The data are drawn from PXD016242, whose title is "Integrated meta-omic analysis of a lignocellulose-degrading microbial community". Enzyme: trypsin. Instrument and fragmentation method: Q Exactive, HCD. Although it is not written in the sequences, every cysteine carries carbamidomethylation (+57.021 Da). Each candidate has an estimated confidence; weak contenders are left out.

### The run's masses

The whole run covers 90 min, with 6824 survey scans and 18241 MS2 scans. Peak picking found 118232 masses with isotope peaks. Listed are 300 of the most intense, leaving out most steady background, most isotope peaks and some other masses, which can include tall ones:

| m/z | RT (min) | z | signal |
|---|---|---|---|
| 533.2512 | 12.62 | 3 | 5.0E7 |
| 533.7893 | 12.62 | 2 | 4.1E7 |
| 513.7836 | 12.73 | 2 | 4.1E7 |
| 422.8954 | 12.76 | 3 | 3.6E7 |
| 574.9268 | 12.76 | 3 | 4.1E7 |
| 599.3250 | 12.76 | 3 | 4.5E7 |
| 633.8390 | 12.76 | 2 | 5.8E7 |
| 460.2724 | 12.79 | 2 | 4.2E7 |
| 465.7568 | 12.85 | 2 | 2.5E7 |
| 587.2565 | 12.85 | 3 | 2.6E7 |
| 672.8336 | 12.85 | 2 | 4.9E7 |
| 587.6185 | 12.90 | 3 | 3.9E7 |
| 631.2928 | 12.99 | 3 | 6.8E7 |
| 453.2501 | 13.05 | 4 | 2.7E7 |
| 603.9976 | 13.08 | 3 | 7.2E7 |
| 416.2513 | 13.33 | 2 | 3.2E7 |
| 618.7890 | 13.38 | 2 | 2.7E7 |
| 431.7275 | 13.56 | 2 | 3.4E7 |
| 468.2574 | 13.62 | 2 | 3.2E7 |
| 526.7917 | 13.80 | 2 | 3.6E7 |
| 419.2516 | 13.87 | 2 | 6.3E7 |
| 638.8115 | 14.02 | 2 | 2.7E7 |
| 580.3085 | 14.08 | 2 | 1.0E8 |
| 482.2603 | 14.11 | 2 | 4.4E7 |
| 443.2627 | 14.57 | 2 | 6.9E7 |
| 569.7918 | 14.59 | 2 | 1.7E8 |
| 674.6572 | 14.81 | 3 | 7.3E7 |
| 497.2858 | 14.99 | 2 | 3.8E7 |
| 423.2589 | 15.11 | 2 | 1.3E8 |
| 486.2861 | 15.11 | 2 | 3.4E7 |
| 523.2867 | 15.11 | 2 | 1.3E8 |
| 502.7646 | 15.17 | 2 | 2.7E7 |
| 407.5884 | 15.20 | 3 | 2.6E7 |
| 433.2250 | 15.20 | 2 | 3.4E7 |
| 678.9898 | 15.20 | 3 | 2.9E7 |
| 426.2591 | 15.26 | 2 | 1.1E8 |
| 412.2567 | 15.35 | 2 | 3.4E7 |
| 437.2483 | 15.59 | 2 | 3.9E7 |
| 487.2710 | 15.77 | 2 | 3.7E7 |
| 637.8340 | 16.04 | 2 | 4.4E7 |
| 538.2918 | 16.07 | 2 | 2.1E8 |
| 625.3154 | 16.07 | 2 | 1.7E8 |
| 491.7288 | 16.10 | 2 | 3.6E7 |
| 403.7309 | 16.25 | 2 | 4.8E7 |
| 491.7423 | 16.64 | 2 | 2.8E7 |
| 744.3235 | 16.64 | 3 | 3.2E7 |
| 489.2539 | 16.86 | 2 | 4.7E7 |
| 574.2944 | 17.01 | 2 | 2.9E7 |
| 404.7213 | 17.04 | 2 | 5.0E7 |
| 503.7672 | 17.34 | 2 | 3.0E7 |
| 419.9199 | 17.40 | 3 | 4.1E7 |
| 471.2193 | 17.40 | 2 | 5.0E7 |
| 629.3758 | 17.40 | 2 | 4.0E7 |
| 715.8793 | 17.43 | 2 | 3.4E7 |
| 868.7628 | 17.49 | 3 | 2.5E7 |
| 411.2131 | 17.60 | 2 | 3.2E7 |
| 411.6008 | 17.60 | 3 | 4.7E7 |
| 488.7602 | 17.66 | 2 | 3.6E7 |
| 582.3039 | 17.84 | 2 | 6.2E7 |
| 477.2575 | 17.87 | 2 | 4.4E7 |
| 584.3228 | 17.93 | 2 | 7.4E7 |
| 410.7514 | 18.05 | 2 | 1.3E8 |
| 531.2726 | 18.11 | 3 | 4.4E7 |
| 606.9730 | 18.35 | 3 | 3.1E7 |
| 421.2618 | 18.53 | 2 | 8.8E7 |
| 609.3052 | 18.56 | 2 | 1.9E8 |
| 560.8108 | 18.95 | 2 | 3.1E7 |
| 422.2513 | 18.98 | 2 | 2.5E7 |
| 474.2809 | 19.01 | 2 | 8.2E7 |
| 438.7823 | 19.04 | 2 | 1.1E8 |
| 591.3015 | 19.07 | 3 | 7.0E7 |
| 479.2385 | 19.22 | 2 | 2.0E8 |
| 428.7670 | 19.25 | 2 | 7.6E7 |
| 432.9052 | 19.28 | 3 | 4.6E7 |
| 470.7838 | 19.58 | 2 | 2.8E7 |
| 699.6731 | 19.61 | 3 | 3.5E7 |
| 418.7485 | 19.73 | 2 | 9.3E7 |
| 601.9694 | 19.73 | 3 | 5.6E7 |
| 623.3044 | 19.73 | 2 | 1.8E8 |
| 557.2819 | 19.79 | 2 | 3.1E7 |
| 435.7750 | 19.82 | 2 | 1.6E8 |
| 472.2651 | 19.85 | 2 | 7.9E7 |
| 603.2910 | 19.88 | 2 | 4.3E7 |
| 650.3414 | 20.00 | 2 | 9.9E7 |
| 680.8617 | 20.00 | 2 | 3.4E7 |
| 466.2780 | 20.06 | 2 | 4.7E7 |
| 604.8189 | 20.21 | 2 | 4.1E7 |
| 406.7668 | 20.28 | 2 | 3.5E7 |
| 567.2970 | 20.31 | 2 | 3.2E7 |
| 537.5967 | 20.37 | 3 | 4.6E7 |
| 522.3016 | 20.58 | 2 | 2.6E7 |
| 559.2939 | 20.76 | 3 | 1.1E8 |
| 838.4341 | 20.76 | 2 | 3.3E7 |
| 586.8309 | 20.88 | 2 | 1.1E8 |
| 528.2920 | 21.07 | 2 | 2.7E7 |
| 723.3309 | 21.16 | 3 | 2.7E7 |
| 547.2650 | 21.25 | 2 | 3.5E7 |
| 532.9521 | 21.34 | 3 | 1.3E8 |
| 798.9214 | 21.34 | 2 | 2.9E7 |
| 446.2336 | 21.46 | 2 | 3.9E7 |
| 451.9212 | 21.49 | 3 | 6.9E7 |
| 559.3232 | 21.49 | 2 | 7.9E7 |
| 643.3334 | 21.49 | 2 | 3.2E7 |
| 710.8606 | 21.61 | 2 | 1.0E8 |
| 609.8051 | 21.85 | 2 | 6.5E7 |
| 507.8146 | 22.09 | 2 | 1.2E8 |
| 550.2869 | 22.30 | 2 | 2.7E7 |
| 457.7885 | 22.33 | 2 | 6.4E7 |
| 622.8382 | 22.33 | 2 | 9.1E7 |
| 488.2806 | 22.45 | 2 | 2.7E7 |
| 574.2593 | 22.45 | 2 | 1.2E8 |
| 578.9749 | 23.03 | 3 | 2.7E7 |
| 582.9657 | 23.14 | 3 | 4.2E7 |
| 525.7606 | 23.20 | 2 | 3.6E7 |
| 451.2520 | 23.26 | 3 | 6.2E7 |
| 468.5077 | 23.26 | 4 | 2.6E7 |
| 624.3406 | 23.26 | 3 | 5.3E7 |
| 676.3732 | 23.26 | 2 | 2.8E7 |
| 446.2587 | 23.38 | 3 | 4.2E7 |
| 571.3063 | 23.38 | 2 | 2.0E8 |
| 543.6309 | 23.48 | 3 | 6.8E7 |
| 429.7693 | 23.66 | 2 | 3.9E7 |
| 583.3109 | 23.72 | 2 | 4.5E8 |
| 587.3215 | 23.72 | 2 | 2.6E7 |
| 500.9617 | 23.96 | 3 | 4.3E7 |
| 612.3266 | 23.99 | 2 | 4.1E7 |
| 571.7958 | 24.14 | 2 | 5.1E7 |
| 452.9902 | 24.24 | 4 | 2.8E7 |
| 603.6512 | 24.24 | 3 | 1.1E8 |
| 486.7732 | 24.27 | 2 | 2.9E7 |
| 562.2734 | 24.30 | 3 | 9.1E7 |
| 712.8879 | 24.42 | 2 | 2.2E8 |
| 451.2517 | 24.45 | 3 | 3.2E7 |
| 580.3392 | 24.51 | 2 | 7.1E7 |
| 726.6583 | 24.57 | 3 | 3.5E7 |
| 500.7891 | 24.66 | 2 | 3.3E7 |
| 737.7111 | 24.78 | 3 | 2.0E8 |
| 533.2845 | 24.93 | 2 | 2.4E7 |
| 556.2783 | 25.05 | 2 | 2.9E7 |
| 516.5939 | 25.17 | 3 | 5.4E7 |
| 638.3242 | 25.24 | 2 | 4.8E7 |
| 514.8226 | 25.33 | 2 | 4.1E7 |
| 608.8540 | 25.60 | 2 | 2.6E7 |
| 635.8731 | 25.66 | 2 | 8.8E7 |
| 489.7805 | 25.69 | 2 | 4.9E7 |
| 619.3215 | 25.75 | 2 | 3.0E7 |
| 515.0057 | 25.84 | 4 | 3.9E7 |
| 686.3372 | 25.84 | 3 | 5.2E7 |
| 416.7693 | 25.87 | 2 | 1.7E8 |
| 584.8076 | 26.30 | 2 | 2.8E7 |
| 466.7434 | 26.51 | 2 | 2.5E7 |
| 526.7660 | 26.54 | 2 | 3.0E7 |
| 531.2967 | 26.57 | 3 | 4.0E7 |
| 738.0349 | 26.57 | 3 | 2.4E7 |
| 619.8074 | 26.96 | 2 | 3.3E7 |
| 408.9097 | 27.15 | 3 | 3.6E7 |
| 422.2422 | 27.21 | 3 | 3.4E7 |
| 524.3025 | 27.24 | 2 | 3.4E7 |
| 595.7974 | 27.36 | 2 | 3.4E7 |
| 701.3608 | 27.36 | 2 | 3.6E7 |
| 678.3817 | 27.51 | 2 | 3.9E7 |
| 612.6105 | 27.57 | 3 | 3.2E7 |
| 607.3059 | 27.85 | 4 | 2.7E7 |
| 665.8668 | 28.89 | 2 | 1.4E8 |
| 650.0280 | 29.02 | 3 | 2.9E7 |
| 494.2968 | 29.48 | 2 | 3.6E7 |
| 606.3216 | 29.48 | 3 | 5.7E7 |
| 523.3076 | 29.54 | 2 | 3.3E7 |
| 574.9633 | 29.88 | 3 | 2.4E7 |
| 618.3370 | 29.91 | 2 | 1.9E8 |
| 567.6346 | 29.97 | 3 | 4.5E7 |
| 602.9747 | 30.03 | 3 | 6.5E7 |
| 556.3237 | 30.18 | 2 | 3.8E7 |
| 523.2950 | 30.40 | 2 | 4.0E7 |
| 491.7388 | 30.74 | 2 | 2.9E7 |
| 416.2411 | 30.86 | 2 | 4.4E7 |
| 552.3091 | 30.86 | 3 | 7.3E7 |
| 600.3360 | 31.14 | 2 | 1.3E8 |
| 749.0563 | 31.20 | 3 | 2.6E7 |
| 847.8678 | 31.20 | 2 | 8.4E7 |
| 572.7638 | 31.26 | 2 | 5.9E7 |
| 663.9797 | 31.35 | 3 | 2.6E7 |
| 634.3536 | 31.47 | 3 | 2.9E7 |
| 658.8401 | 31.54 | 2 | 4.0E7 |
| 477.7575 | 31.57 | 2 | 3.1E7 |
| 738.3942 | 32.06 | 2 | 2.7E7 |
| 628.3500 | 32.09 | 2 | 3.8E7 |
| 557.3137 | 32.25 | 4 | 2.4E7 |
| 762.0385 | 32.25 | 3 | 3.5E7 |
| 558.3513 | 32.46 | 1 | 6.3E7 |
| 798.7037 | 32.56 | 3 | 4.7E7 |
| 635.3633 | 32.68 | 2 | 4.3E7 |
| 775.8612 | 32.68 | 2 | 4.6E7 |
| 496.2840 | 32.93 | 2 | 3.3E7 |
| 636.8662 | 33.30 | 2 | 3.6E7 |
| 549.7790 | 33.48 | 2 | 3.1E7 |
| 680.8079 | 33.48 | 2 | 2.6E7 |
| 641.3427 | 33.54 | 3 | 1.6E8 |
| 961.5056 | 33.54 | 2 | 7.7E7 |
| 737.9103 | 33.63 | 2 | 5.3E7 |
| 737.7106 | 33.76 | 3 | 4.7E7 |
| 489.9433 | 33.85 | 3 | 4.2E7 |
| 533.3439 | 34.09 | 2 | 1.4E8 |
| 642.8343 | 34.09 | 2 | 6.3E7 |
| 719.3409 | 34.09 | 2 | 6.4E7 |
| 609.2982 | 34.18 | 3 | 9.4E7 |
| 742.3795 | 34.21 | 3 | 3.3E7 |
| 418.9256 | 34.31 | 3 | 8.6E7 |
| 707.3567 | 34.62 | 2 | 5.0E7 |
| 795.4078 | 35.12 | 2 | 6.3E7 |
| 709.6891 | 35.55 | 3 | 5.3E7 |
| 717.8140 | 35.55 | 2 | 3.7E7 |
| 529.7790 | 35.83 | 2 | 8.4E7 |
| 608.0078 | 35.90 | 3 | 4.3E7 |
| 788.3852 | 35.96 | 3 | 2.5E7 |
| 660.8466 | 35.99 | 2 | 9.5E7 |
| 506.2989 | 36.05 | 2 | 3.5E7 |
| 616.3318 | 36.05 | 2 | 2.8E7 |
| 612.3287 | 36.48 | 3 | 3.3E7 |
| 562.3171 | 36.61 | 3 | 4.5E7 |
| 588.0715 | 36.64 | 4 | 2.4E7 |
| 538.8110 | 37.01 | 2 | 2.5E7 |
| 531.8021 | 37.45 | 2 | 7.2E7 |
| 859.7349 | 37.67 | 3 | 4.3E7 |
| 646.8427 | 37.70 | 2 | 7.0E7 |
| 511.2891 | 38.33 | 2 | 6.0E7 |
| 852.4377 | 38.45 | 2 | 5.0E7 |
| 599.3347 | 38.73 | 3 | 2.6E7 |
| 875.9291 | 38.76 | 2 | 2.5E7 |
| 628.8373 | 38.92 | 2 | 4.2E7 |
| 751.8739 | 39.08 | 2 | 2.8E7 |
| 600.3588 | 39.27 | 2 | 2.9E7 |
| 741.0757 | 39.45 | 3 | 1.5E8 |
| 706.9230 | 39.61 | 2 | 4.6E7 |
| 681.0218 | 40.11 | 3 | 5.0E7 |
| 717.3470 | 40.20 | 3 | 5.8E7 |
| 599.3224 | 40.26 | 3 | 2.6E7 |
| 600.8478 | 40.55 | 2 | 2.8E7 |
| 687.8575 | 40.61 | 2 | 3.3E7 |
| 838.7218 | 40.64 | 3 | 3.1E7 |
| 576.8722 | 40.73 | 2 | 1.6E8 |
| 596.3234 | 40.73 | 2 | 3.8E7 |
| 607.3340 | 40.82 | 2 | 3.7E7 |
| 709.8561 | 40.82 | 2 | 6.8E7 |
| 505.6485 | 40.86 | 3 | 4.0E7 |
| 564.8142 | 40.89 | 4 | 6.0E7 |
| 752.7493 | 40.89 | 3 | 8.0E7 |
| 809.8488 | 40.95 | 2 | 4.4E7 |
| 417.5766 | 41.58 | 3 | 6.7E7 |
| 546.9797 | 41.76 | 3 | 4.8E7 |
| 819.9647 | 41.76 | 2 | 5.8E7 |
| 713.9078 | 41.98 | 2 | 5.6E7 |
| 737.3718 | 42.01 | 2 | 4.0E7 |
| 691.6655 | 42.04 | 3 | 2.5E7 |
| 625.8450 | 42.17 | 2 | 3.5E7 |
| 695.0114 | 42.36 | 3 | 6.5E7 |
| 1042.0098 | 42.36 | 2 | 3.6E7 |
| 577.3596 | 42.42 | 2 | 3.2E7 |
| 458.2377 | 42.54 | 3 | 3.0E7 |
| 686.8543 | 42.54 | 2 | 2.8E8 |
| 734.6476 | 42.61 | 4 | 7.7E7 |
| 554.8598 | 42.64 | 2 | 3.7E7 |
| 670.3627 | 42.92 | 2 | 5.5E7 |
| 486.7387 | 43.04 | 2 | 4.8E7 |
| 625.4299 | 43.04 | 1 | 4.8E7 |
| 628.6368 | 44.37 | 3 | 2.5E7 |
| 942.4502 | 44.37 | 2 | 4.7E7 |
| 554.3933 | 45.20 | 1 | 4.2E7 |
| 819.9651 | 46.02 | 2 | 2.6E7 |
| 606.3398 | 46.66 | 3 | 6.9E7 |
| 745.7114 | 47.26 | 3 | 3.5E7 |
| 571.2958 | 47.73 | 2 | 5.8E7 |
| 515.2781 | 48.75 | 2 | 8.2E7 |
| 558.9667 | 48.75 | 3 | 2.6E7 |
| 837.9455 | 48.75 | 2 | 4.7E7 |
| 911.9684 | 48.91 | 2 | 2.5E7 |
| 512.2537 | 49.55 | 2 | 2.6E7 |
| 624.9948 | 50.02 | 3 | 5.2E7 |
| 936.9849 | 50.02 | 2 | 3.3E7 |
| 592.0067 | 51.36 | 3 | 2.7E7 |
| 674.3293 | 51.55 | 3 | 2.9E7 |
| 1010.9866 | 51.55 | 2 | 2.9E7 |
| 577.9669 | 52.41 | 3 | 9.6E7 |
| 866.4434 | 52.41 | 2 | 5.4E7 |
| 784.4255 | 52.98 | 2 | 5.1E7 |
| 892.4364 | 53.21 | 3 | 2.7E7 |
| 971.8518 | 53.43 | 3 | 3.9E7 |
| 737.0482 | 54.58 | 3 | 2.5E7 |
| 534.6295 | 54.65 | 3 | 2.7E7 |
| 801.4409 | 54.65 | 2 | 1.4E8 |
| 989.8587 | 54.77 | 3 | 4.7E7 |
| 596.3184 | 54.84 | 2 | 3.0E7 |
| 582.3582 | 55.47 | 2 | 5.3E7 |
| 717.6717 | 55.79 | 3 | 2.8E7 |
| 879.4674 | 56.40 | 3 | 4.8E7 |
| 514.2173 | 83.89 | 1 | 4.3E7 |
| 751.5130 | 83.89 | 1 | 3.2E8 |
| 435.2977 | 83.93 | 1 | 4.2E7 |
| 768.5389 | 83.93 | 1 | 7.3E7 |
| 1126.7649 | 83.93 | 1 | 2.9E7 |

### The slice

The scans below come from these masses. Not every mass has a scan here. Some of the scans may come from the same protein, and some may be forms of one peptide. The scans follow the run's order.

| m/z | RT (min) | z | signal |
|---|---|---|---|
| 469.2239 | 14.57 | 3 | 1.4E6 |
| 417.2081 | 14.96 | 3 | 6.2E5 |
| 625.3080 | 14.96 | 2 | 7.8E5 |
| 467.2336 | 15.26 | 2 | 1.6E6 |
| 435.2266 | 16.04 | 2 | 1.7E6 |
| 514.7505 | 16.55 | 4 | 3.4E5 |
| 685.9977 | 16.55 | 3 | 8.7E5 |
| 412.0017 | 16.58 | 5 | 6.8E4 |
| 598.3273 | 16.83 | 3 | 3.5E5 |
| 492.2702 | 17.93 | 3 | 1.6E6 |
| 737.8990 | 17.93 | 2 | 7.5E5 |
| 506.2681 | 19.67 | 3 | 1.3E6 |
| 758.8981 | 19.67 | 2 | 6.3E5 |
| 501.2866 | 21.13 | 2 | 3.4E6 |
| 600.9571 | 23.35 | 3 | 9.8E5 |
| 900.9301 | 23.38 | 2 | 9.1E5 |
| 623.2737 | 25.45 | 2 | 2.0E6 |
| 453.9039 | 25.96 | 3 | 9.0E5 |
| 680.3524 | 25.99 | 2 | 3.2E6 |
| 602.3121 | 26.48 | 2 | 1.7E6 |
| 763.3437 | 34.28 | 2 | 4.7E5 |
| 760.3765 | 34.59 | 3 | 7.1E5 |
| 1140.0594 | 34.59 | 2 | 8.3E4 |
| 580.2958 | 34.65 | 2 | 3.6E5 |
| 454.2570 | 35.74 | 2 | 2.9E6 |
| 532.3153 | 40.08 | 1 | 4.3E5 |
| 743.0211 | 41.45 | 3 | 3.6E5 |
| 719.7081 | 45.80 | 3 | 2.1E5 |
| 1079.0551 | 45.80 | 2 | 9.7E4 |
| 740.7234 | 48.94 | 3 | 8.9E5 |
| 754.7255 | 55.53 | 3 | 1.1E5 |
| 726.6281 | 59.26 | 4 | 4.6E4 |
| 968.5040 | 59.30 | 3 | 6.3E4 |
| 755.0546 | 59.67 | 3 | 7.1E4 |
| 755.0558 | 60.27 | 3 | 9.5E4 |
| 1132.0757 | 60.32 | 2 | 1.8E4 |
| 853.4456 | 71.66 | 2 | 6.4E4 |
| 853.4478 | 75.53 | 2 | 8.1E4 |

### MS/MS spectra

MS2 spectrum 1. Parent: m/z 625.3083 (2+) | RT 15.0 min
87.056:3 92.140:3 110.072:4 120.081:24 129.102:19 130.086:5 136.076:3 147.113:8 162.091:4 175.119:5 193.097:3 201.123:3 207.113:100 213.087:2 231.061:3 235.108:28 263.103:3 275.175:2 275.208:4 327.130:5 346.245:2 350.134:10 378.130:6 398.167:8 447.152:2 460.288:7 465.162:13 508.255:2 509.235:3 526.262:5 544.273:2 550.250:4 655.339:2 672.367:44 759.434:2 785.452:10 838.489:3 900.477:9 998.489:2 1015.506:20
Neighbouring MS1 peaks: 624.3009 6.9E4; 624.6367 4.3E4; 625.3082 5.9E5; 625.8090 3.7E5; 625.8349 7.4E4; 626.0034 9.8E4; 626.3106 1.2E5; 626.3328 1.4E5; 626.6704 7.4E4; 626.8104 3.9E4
Assignment: SFDDLPDNAKK
Match confidence: 0.99
Not ruled out: none in contention
Protein: Adenylosuccinate synthetase (purA, A3DK09, Acetivibrio thermocellus)
Peaks accounted for: 87.056 imm(N), 120.081 imm(F), 129.102 y1-H2O, 130.086 y1-NH3, 147.113 y1, 207.113 a2, 213.087 PD internal, 231.061 DD internal, 235.108 b2, 263.103 FD internal, 275.208 y2, 327.130 PDN internal, 346.245 y3, 350.134 b3, 378.130 FDD internal, 398.167 PDNA internal, 447.152 b4-H2O, 460.288 y4, 465.162 b4, 508.255 y9²⁺, 526.262 PDNAK internal, 655.339 y6-NH3, 672.367 y6, 785.452 y7, 900.477 y8, 1015.506 y9

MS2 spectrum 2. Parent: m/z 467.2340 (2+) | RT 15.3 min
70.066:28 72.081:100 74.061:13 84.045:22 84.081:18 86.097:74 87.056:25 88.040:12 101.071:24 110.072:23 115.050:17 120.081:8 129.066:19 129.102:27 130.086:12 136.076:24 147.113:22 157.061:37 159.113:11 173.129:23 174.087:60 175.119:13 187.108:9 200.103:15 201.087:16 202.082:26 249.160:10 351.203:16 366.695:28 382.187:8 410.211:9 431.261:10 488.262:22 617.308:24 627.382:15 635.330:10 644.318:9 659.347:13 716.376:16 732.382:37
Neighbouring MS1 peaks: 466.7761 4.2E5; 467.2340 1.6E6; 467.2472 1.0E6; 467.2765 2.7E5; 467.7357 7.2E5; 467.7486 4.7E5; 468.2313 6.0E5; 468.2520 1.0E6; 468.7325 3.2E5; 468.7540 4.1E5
Assignment: NSPFHGFK
Match confidence: 0.99
Not ruled out: none in contention
Protein: Dihydroorotase (pyrC, A3DE07, Acetivibrio thermocellus)
Peaks accounted for: 70.066 imm(P), 84.081 imm(K-NH3), 87.056 a1, 110.072 imm(H), 120.081 imm(F), 129.102 y1-H2O, 130.086 y1-NH3, 147.113 y1, 174.087 a2, 202.082 b2, 351.203 y3, 366.695 y6²⁺, 382.187 PFH internal, 410.211 y7²⁺, 488.262 y4, 635.330 y5, 732.382 y6

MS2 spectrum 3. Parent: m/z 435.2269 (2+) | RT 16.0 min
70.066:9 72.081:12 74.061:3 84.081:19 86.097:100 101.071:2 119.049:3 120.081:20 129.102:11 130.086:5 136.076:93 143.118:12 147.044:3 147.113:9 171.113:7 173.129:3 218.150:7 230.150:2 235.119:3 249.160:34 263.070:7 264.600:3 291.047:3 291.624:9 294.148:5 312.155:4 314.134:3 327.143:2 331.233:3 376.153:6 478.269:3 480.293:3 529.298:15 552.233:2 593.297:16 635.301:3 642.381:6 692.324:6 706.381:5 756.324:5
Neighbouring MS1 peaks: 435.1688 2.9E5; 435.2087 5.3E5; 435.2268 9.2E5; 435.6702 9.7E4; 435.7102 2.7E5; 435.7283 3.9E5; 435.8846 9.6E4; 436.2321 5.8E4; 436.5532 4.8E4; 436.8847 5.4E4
Assignment: YIDM[Oxidation]LAK
Match confidence: 0.99
Not ruled out: none in contention
Protein: Adenylosuccinate synthetase (purA, A3DK09, Acetivibrio thermocellus)
Peaks accounted for: 84.081 imm(K-NH3), 86.097 imm(L/I), 129.102 y1-H2O, 130.086 y1-NH3, 136.076 imm(Y), 147.113 y1, 218.150 y2, 249.160 a2, 263.070 DM[Oxidation] internal, 331.233 y3, 376.153 IDM[Oxidation] internal, 478.269 y4, 529.298 y5-CH4SO, 593.297 y5, 642.381 y6-CH4SO, 706.381 y6

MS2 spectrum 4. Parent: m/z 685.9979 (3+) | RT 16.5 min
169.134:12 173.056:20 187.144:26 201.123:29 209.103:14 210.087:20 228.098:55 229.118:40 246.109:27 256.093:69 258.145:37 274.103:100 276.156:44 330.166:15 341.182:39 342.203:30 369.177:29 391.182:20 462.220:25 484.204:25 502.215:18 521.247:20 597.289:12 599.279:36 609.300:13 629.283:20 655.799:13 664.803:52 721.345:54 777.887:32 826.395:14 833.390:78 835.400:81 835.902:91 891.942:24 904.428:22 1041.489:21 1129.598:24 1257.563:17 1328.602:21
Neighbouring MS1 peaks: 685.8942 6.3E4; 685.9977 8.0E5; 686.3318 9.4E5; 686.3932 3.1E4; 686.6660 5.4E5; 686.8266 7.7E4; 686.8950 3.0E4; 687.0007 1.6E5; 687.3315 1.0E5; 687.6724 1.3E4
Assignment: DGTIDIIATDHAPHHADEK
Match confidence: 0.99
Not ruled out: none in contention
Protein: Dihydroorotase (pyrC, A3DE07, Acetivibrio thermocellus)
Peaks accounted for: 173.056 b2, 201.123 ID-CO internal, 209.103 HA internal, 229.118 ID internal, 246.109 a3, 256.093 b3-H2O, 258.145 y2-H2O, 274.103 b3, 276.156 y2, 330.166 TID internal, 342.203 IDI internal, 369.177 b4-H2O, 391.182 y3, 462.220 y4, 484.204 b5-H2O, 502.215 b5, 521.247 y9²⁺, 597.289 b6-H2O, 599.279 y5, 629.283 y11²⁺, 655.799 y12-H2O²⁺, 664.803 y12²⁺, 721.345 y13²⁺, 777.887 y14²⁺, 826.395 y15-H2O²⁺, 833.390 y7, 835.400 y15²⁺, 835.902 y15²⁺ M+1, 891.942 y16²⁺, 904.428 y8, 1041.489 y9, 1257.563 y11, 1328.602 y12

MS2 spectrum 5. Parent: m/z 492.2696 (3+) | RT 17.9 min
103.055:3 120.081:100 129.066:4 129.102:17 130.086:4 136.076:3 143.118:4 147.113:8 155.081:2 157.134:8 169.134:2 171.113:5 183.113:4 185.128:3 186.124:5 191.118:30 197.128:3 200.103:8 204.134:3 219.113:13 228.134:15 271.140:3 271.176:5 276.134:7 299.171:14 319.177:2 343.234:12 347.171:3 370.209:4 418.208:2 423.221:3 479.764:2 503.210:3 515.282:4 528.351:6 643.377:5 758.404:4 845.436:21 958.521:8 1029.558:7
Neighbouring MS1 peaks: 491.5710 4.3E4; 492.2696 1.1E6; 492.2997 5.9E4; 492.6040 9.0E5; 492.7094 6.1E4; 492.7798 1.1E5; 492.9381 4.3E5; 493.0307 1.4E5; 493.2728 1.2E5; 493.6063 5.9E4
Assignment: FAGAVAISDDGKPVK
Match confidence: 0.99
Not ruled out: none in contention
Protein: Dihydroorotase (pyrC, A3DE07, Acetivibrio thermocellus)
Peaks accounted for: 120.081 imm(F), 129.066 AG internal, 129.102 y1-H2O, 130.086 y1-NH3, 143.118 AV-CO internal, 147.113 y1, 157.134 AI-CO internal, 169.134 PV-CO internal, 171.113 AV internal, 185.128 AI internal, 186.124 GK internal, 191.118 a2, 197.128 PV internal, 200.103 AGA internal, 219.113 b2, 228.134 GAV internal, 276.134 b3, 299.171 AGAV internal, 319.177 a4, 343.234 y3, 347.171 b4, 423.221 y8²⁺, 479.764 y9²⁺, 515.282 y10²⁺, 528.351 y5, 643.377 y6, 758.404 y7, 845.436 y8, 958.521 y9, 1029.558 y10

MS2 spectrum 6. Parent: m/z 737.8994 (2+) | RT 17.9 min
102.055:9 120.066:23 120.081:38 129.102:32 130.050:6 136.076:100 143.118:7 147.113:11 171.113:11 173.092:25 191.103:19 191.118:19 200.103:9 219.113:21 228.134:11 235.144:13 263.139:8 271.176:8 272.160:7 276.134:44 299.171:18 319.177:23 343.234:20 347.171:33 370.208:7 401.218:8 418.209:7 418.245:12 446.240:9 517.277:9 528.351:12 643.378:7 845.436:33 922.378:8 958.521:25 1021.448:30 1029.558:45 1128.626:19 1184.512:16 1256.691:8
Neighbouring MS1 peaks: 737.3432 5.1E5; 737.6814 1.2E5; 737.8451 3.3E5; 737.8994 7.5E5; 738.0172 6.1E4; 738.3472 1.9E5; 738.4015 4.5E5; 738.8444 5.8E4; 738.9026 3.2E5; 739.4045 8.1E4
Same neutral mass as scan 5, at another charge and at about the same time. Shared peaks include that scan's b4, y1, y3, y5, y6, y8, y9 and y10.
Assignment: FAGAVAISDDGKPVK
Match confidence: 0.99
Not ruled out: none in contention
Protein: Dihydroorotase (pyrC, A3DE07, Acetivibrio thermocellus)
Peaks accounted for: 120.081 imm(F), 129.102 y1-H2O, 143.118 AV-CO internal, 147.113 y1, 171.113 AV internal, 191.118 a2, 200.103 AGA internal, 219.113 b2, 228.134 GAV internal, 272.160 AIS internal, 276.134 b3, 299.171 AGAV internal, 319.177 a4, 343.234 y3, 347.171 b4, 418.245 a5, 446.240 b5, 517.277 b6, 528.351 y5, 643.378 y6, 845.436 y8, 958.521 y9, 1029.558 y10, 1128.626 y11, 1256.691 y13

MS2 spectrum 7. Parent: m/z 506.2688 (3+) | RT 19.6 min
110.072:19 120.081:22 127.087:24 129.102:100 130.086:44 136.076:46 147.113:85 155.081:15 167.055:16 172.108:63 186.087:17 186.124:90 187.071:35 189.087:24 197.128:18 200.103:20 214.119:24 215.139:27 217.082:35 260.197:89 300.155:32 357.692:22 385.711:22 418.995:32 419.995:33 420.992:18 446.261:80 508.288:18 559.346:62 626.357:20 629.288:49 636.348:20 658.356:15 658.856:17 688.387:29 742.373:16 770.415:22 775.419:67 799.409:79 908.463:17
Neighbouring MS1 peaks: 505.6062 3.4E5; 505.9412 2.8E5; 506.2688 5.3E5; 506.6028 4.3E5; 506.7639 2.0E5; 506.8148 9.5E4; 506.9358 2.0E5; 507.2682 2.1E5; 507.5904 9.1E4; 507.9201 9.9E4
Assignment: GQKGEELSEIGELK
Match confidence: 0.99
Not ruled out: none in contention
Protein: Dihydroorotase (pyrC, A3DE07, Acetivibrio thermocellus)
Peaks accounted for: 129.102 y1-H2O, 130.086 y1-NH3, 147.113 y1, 186.087 b2, 260.197 y2, 300.155 EIG internal, 446.261 y4, 559.346 y5, 629.288 b6, 688.387 y6, 742.373 b7, 775.419 y7

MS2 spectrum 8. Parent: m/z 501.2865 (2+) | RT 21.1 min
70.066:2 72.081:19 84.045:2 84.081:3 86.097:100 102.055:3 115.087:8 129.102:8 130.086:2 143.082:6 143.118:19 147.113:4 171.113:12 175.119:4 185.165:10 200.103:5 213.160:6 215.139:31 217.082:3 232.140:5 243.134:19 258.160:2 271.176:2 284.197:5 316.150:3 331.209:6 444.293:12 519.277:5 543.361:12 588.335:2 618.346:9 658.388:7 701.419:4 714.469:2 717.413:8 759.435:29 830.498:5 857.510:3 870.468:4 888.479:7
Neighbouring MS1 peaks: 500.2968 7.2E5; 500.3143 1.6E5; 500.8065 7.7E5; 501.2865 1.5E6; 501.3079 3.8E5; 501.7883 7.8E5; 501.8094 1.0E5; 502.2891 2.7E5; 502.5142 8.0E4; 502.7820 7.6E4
Assignment: IETN[Deamidated]VIVGR
Match confidence: 0.99
Not ruled out: none in contention
Protein: Sulfide dehydrogenase (Flavoprotein) subunit SudA (SAMN05660923_01988, A0A1H3A538, Tepidimicrobium xylanilyticum)
Peaks accounted for: 72.081 imm(V), 84.045 imm(E-H2O), 86.097 imm(L/I), 102.055 imm(E), 175.119 y1, 185.165 VI-CO internal, 213.160 VI internal, 215.139 a2, 217.082 TN[Deamidated] internal, 232.140 y2, 243.134 b2, 316.150 TN[Deamidated]V internal, 331.209 y3, 444.293 y4, 543.361 y5, 658.388 y6, 759.435 y7, 870.468 y8-H2O, 888.479 y8

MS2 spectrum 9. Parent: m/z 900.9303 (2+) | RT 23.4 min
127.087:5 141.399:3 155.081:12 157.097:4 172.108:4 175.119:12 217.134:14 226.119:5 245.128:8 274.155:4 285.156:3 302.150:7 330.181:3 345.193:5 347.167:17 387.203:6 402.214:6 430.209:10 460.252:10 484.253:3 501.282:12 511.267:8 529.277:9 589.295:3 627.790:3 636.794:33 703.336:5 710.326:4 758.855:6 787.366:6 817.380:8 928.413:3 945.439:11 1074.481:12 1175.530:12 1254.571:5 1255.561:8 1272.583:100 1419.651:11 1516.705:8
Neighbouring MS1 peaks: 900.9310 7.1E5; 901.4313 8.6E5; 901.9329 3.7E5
Assignment: VGAGPFPTEQNNEIGDR
Match confidence: 0.99
Not ruled out: none in contention
Protein: Adenylosuccinate synthetase (purA, A3DK09, Acetivibrio thermocellus)
Peaks accounted for: 127.087 GP-CO internal, 155.081 GP internal, 157.097 b2, 175.119 y1, 217.134 PF-CO internal, 226.119 AGP internal, 245.128 PF internal, 285.156 b4, 302.150 GPF internal, 347.167 y3, 460.252 y4, 501.282 a6, 511.267 b6-H2O, 529.277 b6, 589.295 y5, 627.790 y11-H2O²⁺, 636.794 y11²⁺, 703.336 y6, 710.326 y12²⁺, 758.855 y13²⁺, 787.366 y14²⁺, 817.380 y7, 928.413 y8-NH3, 945.439 y8, 1074.481 y9, 1175.530 y10, 1254.571 y11-H2O, 1255.561 y11-NH3, 1272.583 y11, 1419.651 y12, 1516.705 y13

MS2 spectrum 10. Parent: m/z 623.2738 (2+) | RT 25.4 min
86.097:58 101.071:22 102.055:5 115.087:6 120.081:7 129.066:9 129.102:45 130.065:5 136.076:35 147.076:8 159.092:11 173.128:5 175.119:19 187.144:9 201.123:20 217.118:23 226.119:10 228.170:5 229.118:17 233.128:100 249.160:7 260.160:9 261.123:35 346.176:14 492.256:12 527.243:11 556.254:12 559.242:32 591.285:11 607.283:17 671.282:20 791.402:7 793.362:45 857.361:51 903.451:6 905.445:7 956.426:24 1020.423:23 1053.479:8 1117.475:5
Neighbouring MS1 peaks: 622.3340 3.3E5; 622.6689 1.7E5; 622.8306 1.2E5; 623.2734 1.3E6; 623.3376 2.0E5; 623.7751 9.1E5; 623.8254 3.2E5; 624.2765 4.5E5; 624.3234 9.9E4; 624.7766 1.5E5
Assignment: GAPYWDM[Oxidation]YAR
Match confidence: 0.99
Not ruled out: none in contention
Protein: Glycerol kinase (glpK, F4LVR2, Tepidanaerobacter acetatoxydans)
Peaks accounted for: 101.071 a2, 129.066 b2, 136.076 imm(Y), 159.092 imm(W), 175.119 y1, 226.119 b3, 492.256 y4-CH4SO, 527.243 y8-CH4SO²⁺, 556.254 y4, 559.242 y8²⁺, 607.283 y5-CH4SO, 671.282 y5, 793.362 y6-CH4SO, 857.361 y6, 956.426 y7-CH4SO, 1020.423 y7, 1053.479 y8-CH4SO, 1117.475 y8

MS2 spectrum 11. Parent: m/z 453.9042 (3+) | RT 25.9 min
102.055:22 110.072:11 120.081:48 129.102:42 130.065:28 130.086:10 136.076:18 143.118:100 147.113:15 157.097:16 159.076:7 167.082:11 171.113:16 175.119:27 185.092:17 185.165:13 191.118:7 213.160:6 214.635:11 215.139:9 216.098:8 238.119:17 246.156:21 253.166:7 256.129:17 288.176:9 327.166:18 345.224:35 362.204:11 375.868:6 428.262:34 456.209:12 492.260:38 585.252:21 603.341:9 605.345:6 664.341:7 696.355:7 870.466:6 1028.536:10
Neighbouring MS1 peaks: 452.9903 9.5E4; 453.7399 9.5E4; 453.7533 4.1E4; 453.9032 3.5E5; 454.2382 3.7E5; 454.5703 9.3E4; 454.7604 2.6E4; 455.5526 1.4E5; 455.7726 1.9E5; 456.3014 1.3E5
Assignment: GIPSAAEEIM[Oxidation]VAR
Match confidence: 0.99
Not ruled out: none in contention
Protein: Dihydroorotase (pyrC, A3DE07, Acetivibrio thermocellus)
Peaks accounted for: 102.055 imm(E), 143.118 a2, 171.113 b2, 175.119 y1, 238.119 y4-NH3²⁺, 246.156 y2, 256.129 PSA internal, 327.166 PSAA internal, 345.224 y3, 428.262 y4-CH4SO, 456.209 PSAAE internal, 492.260 y4, 585.252 PSAAEE internal, 605.345 y5, 870.466 y8-CH4SO, 1028.536 y10-CH4SO

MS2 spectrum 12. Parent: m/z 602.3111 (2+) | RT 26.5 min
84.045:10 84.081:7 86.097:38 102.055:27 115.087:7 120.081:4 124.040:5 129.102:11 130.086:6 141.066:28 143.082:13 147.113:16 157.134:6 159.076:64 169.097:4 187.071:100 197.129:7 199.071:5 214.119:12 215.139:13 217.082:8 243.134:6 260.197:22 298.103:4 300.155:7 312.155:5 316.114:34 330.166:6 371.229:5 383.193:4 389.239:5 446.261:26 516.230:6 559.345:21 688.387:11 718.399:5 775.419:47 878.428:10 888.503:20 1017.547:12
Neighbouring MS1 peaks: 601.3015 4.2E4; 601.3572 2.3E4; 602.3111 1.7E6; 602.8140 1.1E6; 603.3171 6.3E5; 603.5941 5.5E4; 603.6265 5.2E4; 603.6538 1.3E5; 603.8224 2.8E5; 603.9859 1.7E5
Against scan 7, the neutral mass is about 313.18 Da lighter. Shared peaks include that scan's y1, y2, y4, y5, y6 and y7. Moved by the same mass: scan 7's b6 to 316.114 (b3 here).
Assignment: GEELSEIGELK
Match confidence: 0.99
Not ruled out: none in contention
Protein: Dihydroorotase (pyrC, A3DE07, Acetivibrio thermocellus)
Peaks accounted for: 84.045 imm(E-H2O), 84.081 imm(K-NH3), 86.097 imm(L/I), 102.055 imm(E), 129.102 y1-H2O, 130.086 y1-NH3, 147.113 y1, 159.076 a2, 187.071 b2, 199.071 SE-H2O internal, 215.139 EL-CO internal, 217.082 SE internal, 243.134 EL internal, 260.197 y2, 298.103 b3-H2O, 300.155 EIG internal, 312.155 ELS-H2O internal, 316.114 b3, 330.166 ELS internal, 371.229 y3-H2O, 389.239 y3, 446.261 y4, 516.230 b5, 559.345 y5, 688.387 y6, 775.419 y7, 888.503 y8, 1017.547 y9

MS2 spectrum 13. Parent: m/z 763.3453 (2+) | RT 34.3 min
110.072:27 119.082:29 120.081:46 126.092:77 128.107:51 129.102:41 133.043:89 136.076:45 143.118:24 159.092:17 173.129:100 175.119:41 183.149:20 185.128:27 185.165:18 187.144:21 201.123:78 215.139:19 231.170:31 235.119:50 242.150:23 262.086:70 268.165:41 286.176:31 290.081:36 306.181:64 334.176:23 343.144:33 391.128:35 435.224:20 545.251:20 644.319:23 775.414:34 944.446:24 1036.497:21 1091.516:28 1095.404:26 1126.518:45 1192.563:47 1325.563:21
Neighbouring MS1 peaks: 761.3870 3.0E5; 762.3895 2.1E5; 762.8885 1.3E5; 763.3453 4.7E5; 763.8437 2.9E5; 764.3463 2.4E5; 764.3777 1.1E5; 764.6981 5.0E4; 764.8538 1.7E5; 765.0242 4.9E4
Assignment: VTCETCPHYFVL
Match confidence: 0.70
Not ruled out: none in contention
Protein: Dihydroorotase (pyrC, A3DE07, Acetivibrio thermocellus), if the peptide is right
Peaks accounted for: 110.072 imm(H), 120.081 imm(F), 133.043 imm(C(cam)), 136.076 imm(Y), 173.129 a2, 201.123 b2, 231.170 y2, 343.144 b3-H2O, 391.128 TCE internal, 545.251 PHYF internal, 644.319 PHYFV internal, 775.414 y6, 1036.497 y8, 1325.563 y10

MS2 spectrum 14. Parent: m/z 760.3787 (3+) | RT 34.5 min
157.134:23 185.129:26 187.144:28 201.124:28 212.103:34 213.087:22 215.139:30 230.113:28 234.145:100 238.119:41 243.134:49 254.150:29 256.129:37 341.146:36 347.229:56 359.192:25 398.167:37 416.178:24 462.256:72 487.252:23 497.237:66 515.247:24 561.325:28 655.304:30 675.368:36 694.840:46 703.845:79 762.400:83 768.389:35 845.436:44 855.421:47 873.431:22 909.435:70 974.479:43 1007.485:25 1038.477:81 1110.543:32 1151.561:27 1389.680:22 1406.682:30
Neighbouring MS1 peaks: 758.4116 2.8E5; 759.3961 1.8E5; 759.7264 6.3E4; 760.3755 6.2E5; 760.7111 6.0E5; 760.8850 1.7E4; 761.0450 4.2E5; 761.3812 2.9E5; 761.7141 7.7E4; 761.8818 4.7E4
Assignment: AGTEGVGTLSPGTLEM[Oxidation]SNVDLSK
Match confidence: 0.99
Not ruled out: none in contention
Protein: Flagellar hook protein FlgE (Cthe_0474, A3DCN3, Acetivibrio thermocellus)
Peaks accounted for: 187.144 TL-CO internal, 201.124 LS internal, 212.103 b3-H2O, 215.139 TL internal, 230.113 b3, 234.145 y2, 238.119 PGT-H2O internal, 243.134 LE internal, 256.129 PGT internal, 341.146 b4-H2O, 347.229 y3, 359.192 GTLS internal, 398.167 b5-H2O, 416.178 b5, 462.256 y4, 487.252 a6, 497.237 b6-H2O, 515.247 b6, 561.325 y5, 655.304 b8-H2O, 675.368 y6, 694.840 y13-H2O²⁺, 703.845 y13²⁺, 762.400 y7, 768.389 b9-H2O, 845.436 a10, 855.421 b10-H2O, 873.431 b10, 909.435 y8, 974.479 y9-CH4SO, 1038.477 y9, 1110.543 b13-H2O, 1151.561 y10, 1406.682 y13

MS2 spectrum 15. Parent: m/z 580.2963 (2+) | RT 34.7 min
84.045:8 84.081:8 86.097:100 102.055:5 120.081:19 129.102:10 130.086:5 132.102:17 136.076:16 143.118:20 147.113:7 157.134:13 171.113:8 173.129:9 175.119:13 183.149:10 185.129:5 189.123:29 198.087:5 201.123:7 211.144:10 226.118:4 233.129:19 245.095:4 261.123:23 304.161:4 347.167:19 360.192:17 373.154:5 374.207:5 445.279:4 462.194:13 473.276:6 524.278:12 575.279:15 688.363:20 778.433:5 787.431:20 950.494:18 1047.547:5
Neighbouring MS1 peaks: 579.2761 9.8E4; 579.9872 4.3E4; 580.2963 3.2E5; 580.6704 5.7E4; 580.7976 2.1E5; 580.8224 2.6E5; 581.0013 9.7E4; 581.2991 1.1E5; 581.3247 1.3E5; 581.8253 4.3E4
Assignment: GGTNPM[Oxidation]QVGLGL
Match confidence: 0.60
Not ruled out: none in contention
Protein: Flagellar hook protein FlgE (Cthe_0474, A3DCN3, Acetivibrio thermocellus), if the peptide is right
Peaks accounted for: 84.045 imm(Q-NH3), 86.097 imm(L/I), 132.102 y1, 171.113 y2-H2O, 189.123 y2, 198.087 b3-H2O, 373.154 PM[Oxidation]Q internal

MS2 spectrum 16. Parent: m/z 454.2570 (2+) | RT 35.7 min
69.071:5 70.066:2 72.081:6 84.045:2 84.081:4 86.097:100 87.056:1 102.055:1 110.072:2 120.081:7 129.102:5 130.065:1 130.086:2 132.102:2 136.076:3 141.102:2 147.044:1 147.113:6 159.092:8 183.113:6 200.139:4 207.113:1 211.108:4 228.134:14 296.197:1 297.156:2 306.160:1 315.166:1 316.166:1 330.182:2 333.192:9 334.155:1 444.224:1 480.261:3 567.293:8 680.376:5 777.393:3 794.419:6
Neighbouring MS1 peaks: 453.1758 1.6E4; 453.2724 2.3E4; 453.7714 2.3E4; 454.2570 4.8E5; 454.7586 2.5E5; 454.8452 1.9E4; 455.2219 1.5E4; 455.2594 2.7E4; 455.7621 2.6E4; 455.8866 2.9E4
Assignment: INISFWK
Match confidence: 0.99
Not ruled out: none in contention
Protein: Flagellar hook protein FlgE (Cthe_0474, A3DCN3, Acetivibrio thermocellus)
Peaks accounted for: 84.081 imm(K-NH3), 86.097 imm(L/I), 87.056 imm(N), 120.081 imm(F), 129.102 y1-H2O, 130.086 y1-NH3, 147.113 y1, 159.092 imm(W), 200.139 a2, 211.108 b2-NH3, 228.134 b2, 297.156 NIS-H2O internal, 306.160 FW-CO internal, 315.166 NIS internal, 316.166 y2-NH3, 333.192 y2, 334.155 FW internal, 480.261 y3, 567.293 y4, 680.376 y5, 777.393 y6-NH3, 794.419 y6

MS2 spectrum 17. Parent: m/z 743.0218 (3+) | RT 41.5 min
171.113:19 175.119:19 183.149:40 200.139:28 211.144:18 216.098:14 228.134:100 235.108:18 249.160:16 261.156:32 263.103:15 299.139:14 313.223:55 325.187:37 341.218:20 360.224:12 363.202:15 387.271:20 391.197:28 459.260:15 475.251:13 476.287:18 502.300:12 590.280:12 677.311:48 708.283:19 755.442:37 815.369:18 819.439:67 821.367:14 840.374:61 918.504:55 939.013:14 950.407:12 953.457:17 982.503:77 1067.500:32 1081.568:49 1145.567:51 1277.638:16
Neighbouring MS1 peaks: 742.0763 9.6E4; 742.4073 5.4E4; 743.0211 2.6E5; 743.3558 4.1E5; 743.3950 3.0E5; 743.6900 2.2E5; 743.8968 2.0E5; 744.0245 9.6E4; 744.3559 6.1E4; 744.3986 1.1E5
Assignment: FDTESQIEPINLYSDDVNK
Match confidence: 0.99
Not ruled out: none in contention
Protein: Flagellar hook protein FlgE (Cthe_0474, A3DCN3, Acetivibrio thermocellus)
Peaks accounted for: 235.108 a2, 261.156 y2, 263.103 b2, 325.187 PIN internal, 341.218 INL internal, 360.224 y3, 391.197 NLY internal, 475.251 y4, 590.280 y5, 677.311 y6, 708.283 b6, 821.367 b7, 840.374 y7, 950.407 b8, 953.457 y8, 1067.500 y9, 1277.638 y11

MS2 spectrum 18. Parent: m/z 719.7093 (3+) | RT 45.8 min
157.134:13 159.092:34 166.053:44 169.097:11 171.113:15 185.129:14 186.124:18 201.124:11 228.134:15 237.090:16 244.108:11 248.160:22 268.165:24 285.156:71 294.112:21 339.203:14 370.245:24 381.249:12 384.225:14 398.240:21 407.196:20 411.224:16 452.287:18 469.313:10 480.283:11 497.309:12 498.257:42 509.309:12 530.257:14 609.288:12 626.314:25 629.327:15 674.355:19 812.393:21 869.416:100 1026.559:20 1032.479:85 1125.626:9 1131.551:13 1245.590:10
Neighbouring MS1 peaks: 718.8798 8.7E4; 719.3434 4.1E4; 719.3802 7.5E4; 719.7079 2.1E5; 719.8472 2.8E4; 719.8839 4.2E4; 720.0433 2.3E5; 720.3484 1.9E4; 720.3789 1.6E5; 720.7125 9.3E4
Assignment: LGNLVTGSGLNVYGWQSYTK
Match confidence: 0.99
Not ruled out: none in contention
Protein: Flagellar hook protein FlgE (Cthe_0474, A3DCN3, Acetivibrio thermocellus)
Peaks accounted for: 159.092 imm(W), 171.113 b2, 201.124 VT internal, 228.134 NL internal, 244.108 GW internal, 248.160 y2, 285.156 b3, 370.245 a4, 384.225 GNLV internal, 398.240 b4, 411.224 y3, 469.313 a5, 480.283 b5-NH3, 497.309 b5, 498.257 y4, 609.288 y5-NH3, 626.314 y5, 812.393 y6, 869.416 y7, 1026.559 b11, 1032.479 y8, 1125.626 b12, 1131.551 y9, 1245.590 y10

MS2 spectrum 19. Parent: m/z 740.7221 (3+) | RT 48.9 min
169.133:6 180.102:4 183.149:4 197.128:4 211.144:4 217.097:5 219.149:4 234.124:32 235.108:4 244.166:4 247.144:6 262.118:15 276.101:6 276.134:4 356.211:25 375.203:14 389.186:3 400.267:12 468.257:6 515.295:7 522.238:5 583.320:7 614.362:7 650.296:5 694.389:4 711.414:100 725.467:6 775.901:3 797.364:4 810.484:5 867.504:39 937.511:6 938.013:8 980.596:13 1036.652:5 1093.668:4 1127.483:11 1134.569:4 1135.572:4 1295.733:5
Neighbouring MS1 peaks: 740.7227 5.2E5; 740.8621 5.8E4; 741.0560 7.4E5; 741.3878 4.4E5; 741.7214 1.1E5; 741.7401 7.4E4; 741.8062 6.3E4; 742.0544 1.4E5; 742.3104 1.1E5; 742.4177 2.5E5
Assignment: NFLM[Oxidation]QFQSDILGVPVDRPK
Match confidence: 0.99
Not ruled out: none in contention
Protein: Glycerol kinase (glpK, F4LVR2, Tepidanaerobacter acetatoxydans)
Peaks accounted for: 169.133 VP-CO internal, 197.128 VP internal, 234.124 a2, 244.166 y2, 262.118 b2, 276.101 M[Oxidation]Q internal, 276.134 QF internal, 356.211 y6²⁺, 375.203 b3, 389.186 LM[Oxidation]Q internal, 400.267 y3, 468.257 PVDR internal, 515.295 y4, 522.238 b4, 614.362 y5, 650.296 b5, 694.389 y6-NH3, 711.414 y6, 797.364 b6, 810.484 y7, 867.504 y8, 980.596 y9, 1093.668 y10, 1127.483 b9, 1295.733 y12

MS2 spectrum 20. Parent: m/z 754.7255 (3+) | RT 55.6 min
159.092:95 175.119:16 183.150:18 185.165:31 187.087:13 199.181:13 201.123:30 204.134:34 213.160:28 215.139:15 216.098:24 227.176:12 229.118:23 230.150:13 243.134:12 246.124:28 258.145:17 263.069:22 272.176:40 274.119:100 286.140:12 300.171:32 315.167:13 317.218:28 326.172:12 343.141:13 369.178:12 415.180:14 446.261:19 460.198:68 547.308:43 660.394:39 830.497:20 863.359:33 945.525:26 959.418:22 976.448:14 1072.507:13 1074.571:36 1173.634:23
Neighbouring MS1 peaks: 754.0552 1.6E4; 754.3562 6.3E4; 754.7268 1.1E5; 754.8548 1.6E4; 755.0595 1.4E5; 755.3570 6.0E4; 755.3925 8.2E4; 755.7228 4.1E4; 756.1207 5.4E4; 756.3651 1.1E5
Assignment: TNTNGIM[Oxidation]DILVEDGIITEIGK
Match confidence: 0.99
Not ruled out: none in contention
Protein: Dihydroorotase (pyrC, A3DE07, Acetivibrio thermocellus)
Peaks accounted for: 204.134 y2, 216.098 b2, 286.140 DGI internal, 317.218 y3, 415.180 EDGI internal, 446.261 y4, 547.308 y5, 660.394 y6, 830.497 y8, 863.359 b8, 945.525 y9, 959.418 b9-NH3, 976.448 b9, 1072.507 b10-NH3, 1074.571 y10, 1173.634 y11

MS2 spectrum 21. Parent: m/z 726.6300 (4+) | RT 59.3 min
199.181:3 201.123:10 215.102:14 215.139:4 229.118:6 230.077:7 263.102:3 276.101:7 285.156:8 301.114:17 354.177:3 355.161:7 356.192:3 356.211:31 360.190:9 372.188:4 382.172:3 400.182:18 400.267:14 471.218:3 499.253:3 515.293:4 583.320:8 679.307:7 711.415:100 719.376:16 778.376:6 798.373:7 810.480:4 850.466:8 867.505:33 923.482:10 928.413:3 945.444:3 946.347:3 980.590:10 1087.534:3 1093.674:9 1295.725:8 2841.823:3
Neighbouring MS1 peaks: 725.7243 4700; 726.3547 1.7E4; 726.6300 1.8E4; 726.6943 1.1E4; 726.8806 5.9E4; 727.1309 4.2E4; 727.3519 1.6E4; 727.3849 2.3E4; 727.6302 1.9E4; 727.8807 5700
Compared with scan 19, this peptide measures about 683.35 Da heavier. Recurring here: that scan's y4, y6, y6²⁺, y7, y8, y9, y10 and y12. Shifted by that mass: that scan's b2 to 945.444 (b10 here).
Assignment: VDGGAVANNFLM[Oxidation]QFQSDILGVPVDRPK
Match confidence: 0.90
Not ruled out: none in contention
Protein: Glycerol kinase (glpK, F4LVR2, Tepidanaerobacter acetatoxydans)
Peaks accounted for: 201.123 DI-CO internal, 215.102 b2, 229.118 DI internal, 230.077 DGG internal, 276.101 M[Oxidation]Q internal, 285.156 VAN internal, 301.114 DGGA internal, 356.192 AVAN internal, 356.211 y6²⁺, 372.188 a5, 382.172 b5-H2O, 400.182 b5, 400.267 y3, 499.253 b6, 515.293 y4, 711.415 y6, 798.373 b9, 810.480 y7, 867.505 y8, 923.482 y16²⁺, 928.413 b10-NH3, 945.444 b10, 980.590 y9, 1093.674 y10, 1295.725 y12

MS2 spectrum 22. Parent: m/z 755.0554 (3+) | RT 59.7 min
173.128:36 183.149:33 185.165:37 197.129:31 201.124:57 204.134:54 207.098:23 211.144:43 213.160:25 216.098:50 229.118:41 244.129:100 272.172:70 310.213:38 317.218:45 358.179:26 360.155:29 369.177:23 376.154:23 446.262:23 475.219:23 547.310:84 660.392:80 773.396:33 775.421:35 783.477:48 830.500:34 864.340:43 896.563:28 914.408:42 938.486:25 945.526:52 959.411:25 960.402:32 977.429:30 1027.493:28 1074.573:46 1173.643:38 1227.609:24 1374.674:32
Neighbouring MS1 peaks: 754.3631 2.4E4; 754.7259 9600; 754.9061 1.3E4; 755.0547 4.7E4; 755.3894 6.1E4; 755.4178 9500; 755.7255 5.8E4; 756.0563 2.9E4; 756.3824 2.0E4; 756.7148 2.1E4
Compared with scan 20, this peptide measures about 0.99 Da heavier. Recurring here: that scan's y3, y4, y5, y6, y8, y9, y10 and y11. Shifted by that mass: that scan's b8 to 864.340, b9 to 977.429.
Assignment: TNTN[Deamidated]GIM[Oxidation]DILVEDGIITEIGK
Match confidence: 0.90
Not ruled out: none in contention
Protein: Dihydroorotase (pyrC, A3DE07, Acetivibrio thermocellus)
Peaks accounted for: 185.165 LV-CO internal, 201.124 DI-CO internal, 204.134 y2, 213.160 LV internal, 216.098 b2, 229.118 DI internal, 317.218 y3, 376.154 IM[Oxidation]D internal, 446.262 y4, 547.310 y5, 660.392 y6, 830.500 y8, 864.340 b8, 945.526 y9, 959.411 b9-H2O, 960.402 b9-NH3, 977.429 b9, 1074.573 y10, 1173.643 y11

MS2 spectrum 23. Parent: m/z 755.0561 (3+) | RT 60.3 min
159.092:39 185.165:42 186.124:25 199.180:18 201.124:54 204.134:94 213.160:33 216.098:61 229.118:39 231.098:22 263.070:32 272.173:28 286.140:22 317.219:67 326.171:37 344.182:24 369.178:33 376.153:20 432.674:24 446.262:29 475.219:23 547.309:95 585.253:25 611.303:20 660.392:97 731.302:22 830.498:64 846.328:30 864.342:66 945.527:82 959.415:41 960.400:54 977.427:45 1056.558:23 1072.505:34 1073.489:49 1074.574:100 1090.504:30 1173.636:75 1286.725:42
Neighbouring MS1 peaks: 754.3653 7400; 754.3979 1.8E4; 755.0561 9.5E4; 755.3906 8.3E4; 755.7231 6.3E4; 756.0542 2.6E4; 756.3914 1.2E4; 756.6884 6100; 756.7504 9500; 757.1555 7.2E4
The same precursor as scan 22. Recurring here: that scan's y3, y4, y5, y6, y8, y9, y10 and y11.
Assignment: TNTN[Deamidated]GIM[Oxidation]DILVEDGIITEIGK
Match confidence: 0.95
Not ruled out: none in contention
Protein: Dihydroorotase (pyrC, A3DE07, Acetivibrio thermocellus)
Peaks accounted for: 185.165 LV-CO internal, 186.124 y2-H2O, 201.124 DI-CO internal, 204.134 y2, 213.160 LV internal, 216.098 b2, 229.118 DI internal, 231.098 TE internal, 263.070 M[Oxidation]D internal, 286.140 N[Deamidated]GI internal, 317.219 y3, 326.171 ITE-H2O internal, 344.182 ITE internal, 376.153 IM[Oxidation]D internal, 446.262 y4, 547.309 y5, 585.253 b6-NH3, 660.392 y6, 731.302 b7-H2O, 830.498 y8, 846.328 b8-H2O, 864.342 b8, 945.527 y9, 959.415 b9-H2O, 960.400 b9-NH3, 977.427 b9, 1056.558 y10-H2O, 1072.505 b10-H2O, 1073.489 b10-NH3, 1074.574 y10, 1090.504 b10, 1173.636 y11, 1286.725 y12

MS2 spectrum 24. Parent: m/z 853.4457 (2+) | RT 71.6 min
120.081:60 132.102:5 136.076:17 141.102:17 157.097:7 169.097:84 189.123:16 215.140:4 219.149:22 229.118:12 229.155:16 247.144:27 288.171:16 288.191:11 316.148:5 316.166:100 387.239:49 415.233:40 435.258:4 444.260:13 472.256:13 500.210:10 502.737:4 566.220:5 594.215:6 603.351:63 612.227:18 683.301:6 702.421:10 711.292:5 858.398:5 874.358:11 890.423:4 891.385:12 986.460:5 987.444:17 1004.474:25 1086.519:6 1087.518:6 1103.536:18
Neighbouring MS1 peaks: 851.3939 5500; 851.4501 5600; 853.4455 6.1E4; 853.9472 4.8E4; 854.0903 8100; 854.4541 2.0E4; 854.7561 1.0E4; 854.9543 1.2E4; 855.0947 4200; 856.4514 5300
Assignment: VEDNNGVYLVPAFVGL
Match confidence: 0.99
Not ruled out: none in contention
Protein: Glycerol kinase (glpK, F4LVR2, Tepidanaerobacter acetatoxydans)
Peaks accounted for: 120.081 imm(F), 132.102 y1, 136.076 imm(Y), 141.102 PA-CO internal, 157.097 GV internal, 169.097 PA internal, 189.123 y2, 219.149 FV-CO internal, 229.118 b2, 247.144 FV internal, 288.191 y3, 316.148 a3, 316.166 PAF internal, 415.233 VPAF internal, 435.258 y4, 472.256 PAFVG internal, 603.351 y6, 612.227 b6-NH3, 702.421 y7, 711.292 b7-NH3, 874.358 b8-NH3, 891.385 b8, 986.460 b9-H2O, 987.444 b9-NH3, 1004.474 b9, 1086.519 b10-NH3, 1087.518 b10-NH3 M+1, 1103.536 b10

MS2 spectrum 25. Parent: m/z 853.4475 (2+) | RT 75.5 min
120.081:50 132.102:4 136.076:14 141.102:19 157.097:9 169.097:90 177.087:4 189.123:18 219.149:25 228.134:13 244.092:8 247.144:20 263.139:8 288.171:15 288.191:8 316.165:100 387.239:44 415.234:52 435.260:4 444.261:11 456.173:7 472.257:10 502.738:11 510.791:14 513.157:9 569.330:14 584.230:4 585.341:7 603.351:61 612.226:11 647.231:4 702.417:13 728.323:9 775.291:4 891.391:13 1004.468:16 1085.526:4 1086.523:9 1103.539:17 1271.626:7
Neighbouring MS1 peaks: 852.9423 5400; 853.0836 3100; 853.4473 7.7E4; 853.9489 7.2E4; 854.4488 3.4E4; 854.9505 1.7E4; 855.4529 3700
Same precursor as scan 24, but 4 min later. The peaks in common include scan 24's b9, b10, y1, y2, y3, y4, y6 and y7.
Assignment: VEDNNGVYLVPAFVGL
Match confidence: 0.99
Not ruled out: none in contention
Protein: Glycerol kinase (glpK, F4LVR2, Tepidanaerobacter acetatoxydans)
Peaks accounted for: 120.081 imm(F), 132.102 y1, 136.076 imm(Y), 189.123 y2, 288.191 y3, 316.165 PAF internal, 415.234 VPAF internal, 435.260 y4, 472.257 PAFVG internal, 603.351 y6, 612.226 b6-NH3, 702.417 y7, 728.323 b7, 891.391 b8, 1004.468 b9, 1085.526 b10-H2O, 1103.539 b10, 1271.626 b12

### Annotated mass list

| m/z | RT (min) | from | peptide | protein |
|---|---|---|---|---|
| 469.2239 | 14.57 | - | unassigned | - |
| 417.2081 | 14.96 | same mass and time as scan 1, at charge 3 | SFDDLPDNAKK | purA |
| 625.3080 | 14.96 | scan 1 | SFDDLPDNAKK | purA |
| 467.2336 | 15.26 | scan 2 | NSPFHGFK | pyrC |
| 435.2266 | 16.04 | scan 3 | YIDM[Oxidation]LAK | purA |
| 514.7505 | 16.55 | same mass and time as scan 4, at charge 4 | DGTIDIIATDHAPHHADEK | pyrC |
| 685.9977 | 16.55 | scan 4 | DGTIDIIATDHAPHHADEK | pyrC |
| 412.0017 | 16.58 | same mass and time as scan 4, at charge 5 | DGTIDIIATDHAPHHADEK | pyrC |
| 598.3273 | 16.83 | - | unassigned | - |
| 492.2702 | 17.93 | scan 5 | FAGAVAISDDGKPVK | pyrC |
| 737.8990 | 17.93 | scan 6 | FAGAVAISDDGKPVK | pyrC |
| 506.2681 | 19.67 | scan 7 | GQKGEELSEIGELK | pyrC |
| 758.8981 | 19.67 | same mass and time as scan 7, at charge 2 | GQKGEELSEIGELK | pyrC |
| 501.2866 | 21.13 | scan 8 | IETN[Deamidated]VIVGR | Sulfide dehydrogenase (Flavoprotein) subunit SudA (A0A1H3A538) |
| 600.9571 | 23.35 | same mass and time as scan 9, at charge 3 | VGAGPFPTEQNNEIGDR | purA |
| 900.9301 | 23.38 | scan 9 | VGAGPFPTEQNNEIGDR | purA |
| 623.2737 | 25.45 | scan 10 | GAPYWDM[Oxidation]YAR | glpK |
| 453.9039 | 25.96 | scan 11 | GIPSAAEEIM[Oxidation]VAR | pyrC |
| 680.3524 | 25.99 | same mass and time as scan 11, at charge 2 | GIPSAAEEIM[Oxidation]VAR | pyrC |
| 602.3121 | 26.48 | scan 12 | GEELSEIGELK | pyrC |
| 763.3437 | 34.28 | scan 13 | VTCETCPHYFVL (uncertain) | pyrC, if the peptide is right |
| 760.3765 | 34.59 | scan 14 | AGTEGVGTLSPGTLEM[Oxidation]SNVDLSK | Flagellar hook protein FlgE (A3DCN3) |
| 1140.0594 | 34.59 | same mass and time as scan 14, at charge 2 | AGTEGVGTLSPGTLEM[Oxidation]SNVDLSK | Flagellar hook protein FlgE (A3DCN3) |
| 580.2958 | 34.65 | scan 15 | GGTNPM[Oxidation]QVGLGL (uncertain) | Flagellar hook protein FlgE (A3DCN3), if the peptide is right |
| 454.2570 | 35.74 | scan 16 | INISFWK | Flagellar hook protein FlgE (A3DCN3) |
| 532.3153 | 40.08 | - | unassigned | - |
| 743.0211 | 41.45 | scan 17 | FDTESQIEPINLYSDDVNK | Flagellar hook protein FlgE (A3DCN3) |
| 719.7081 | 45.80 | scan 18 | LGNLVTGSGLNVYGWQSYTK | Flagellar hook protein FlgE (A3DCN3) |
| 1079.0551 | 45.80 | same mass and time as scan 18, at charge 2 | LGNLVTGSGLNVYGWQSYTK | Flagellar hook protein FlgE (A3DCN3) |
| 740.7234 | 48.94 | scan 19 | NFLM[Oxidation]QFQSDILGVPVDRPK | glpK |
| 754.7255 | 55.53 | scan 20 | TNTNGIM[Oxidation]DILVEDGIITEIGK | pyrC |
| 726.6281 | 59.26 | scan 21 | VDGGAVANNFLM[Oxidation]QFQSDILGVPVDRPK | glpK |
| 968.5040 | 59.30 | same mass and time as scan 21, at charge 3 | VDGGAVANNFLM[Oxidation]QFQSDILGVPVDRPK | glpK |
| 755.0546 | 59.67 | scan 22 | TNTN[Deamidated]GIM[Oxidation]DILVEDGIITEIGK | pyrC |
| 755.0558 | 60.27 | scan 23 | TNTN[Deamidated]GIM[Oxidation]DILVEDGIITEIGK | pyrC |
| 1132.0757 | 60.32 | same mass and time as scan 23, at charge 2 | TNTN[Deamidated]GIM[Oxidation]DILVEDGIITEIGK | pyrC |
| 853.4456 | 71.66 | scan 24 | VEDNNGVYLVPAFVGL | glpK |
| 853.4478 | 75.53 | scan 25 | VEDNNGVYLVPAFVGL | glpK |

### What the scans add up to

- Scans 1, 3 and 9: 3 peptides of Adenylosuccinate synthetase (purA, A3DK09, Acetivibrio thermocellus). These scans cover residues 19-25, 272-288 and 385-395 of its 424 residues.
- Scans 2, 4, 5, 6, 7, 11, 12, 20, 22 and 23: 7 peptides of Dihydroorotase (pyrC, A3DE07, Acetivibrio thermocellus). These scans cover residues 13-33, 127-155, 202-214, 294-312 and 397-404 of its 426 residues. Scan 13 may belong here too.
- Scans 10, 19, 21, 24 and 25: 4 peptides of Glycerol kinase (glpK, F4LVR2, Tepidanaerobacter acetatoxydans). These scans cover residues 334-359 and 406-432 of its 497 residues.
- Scans 14, 16, 17 and 18: 4 peptides of Flagellar hook protein FlgE (Cthe_0474, A3DCN3, Acetivibrio thermocellus). These scans cover residues 127-146, 154-172, 227-233 and 384-406 of its 440 residues. Scan 15 may belong here too.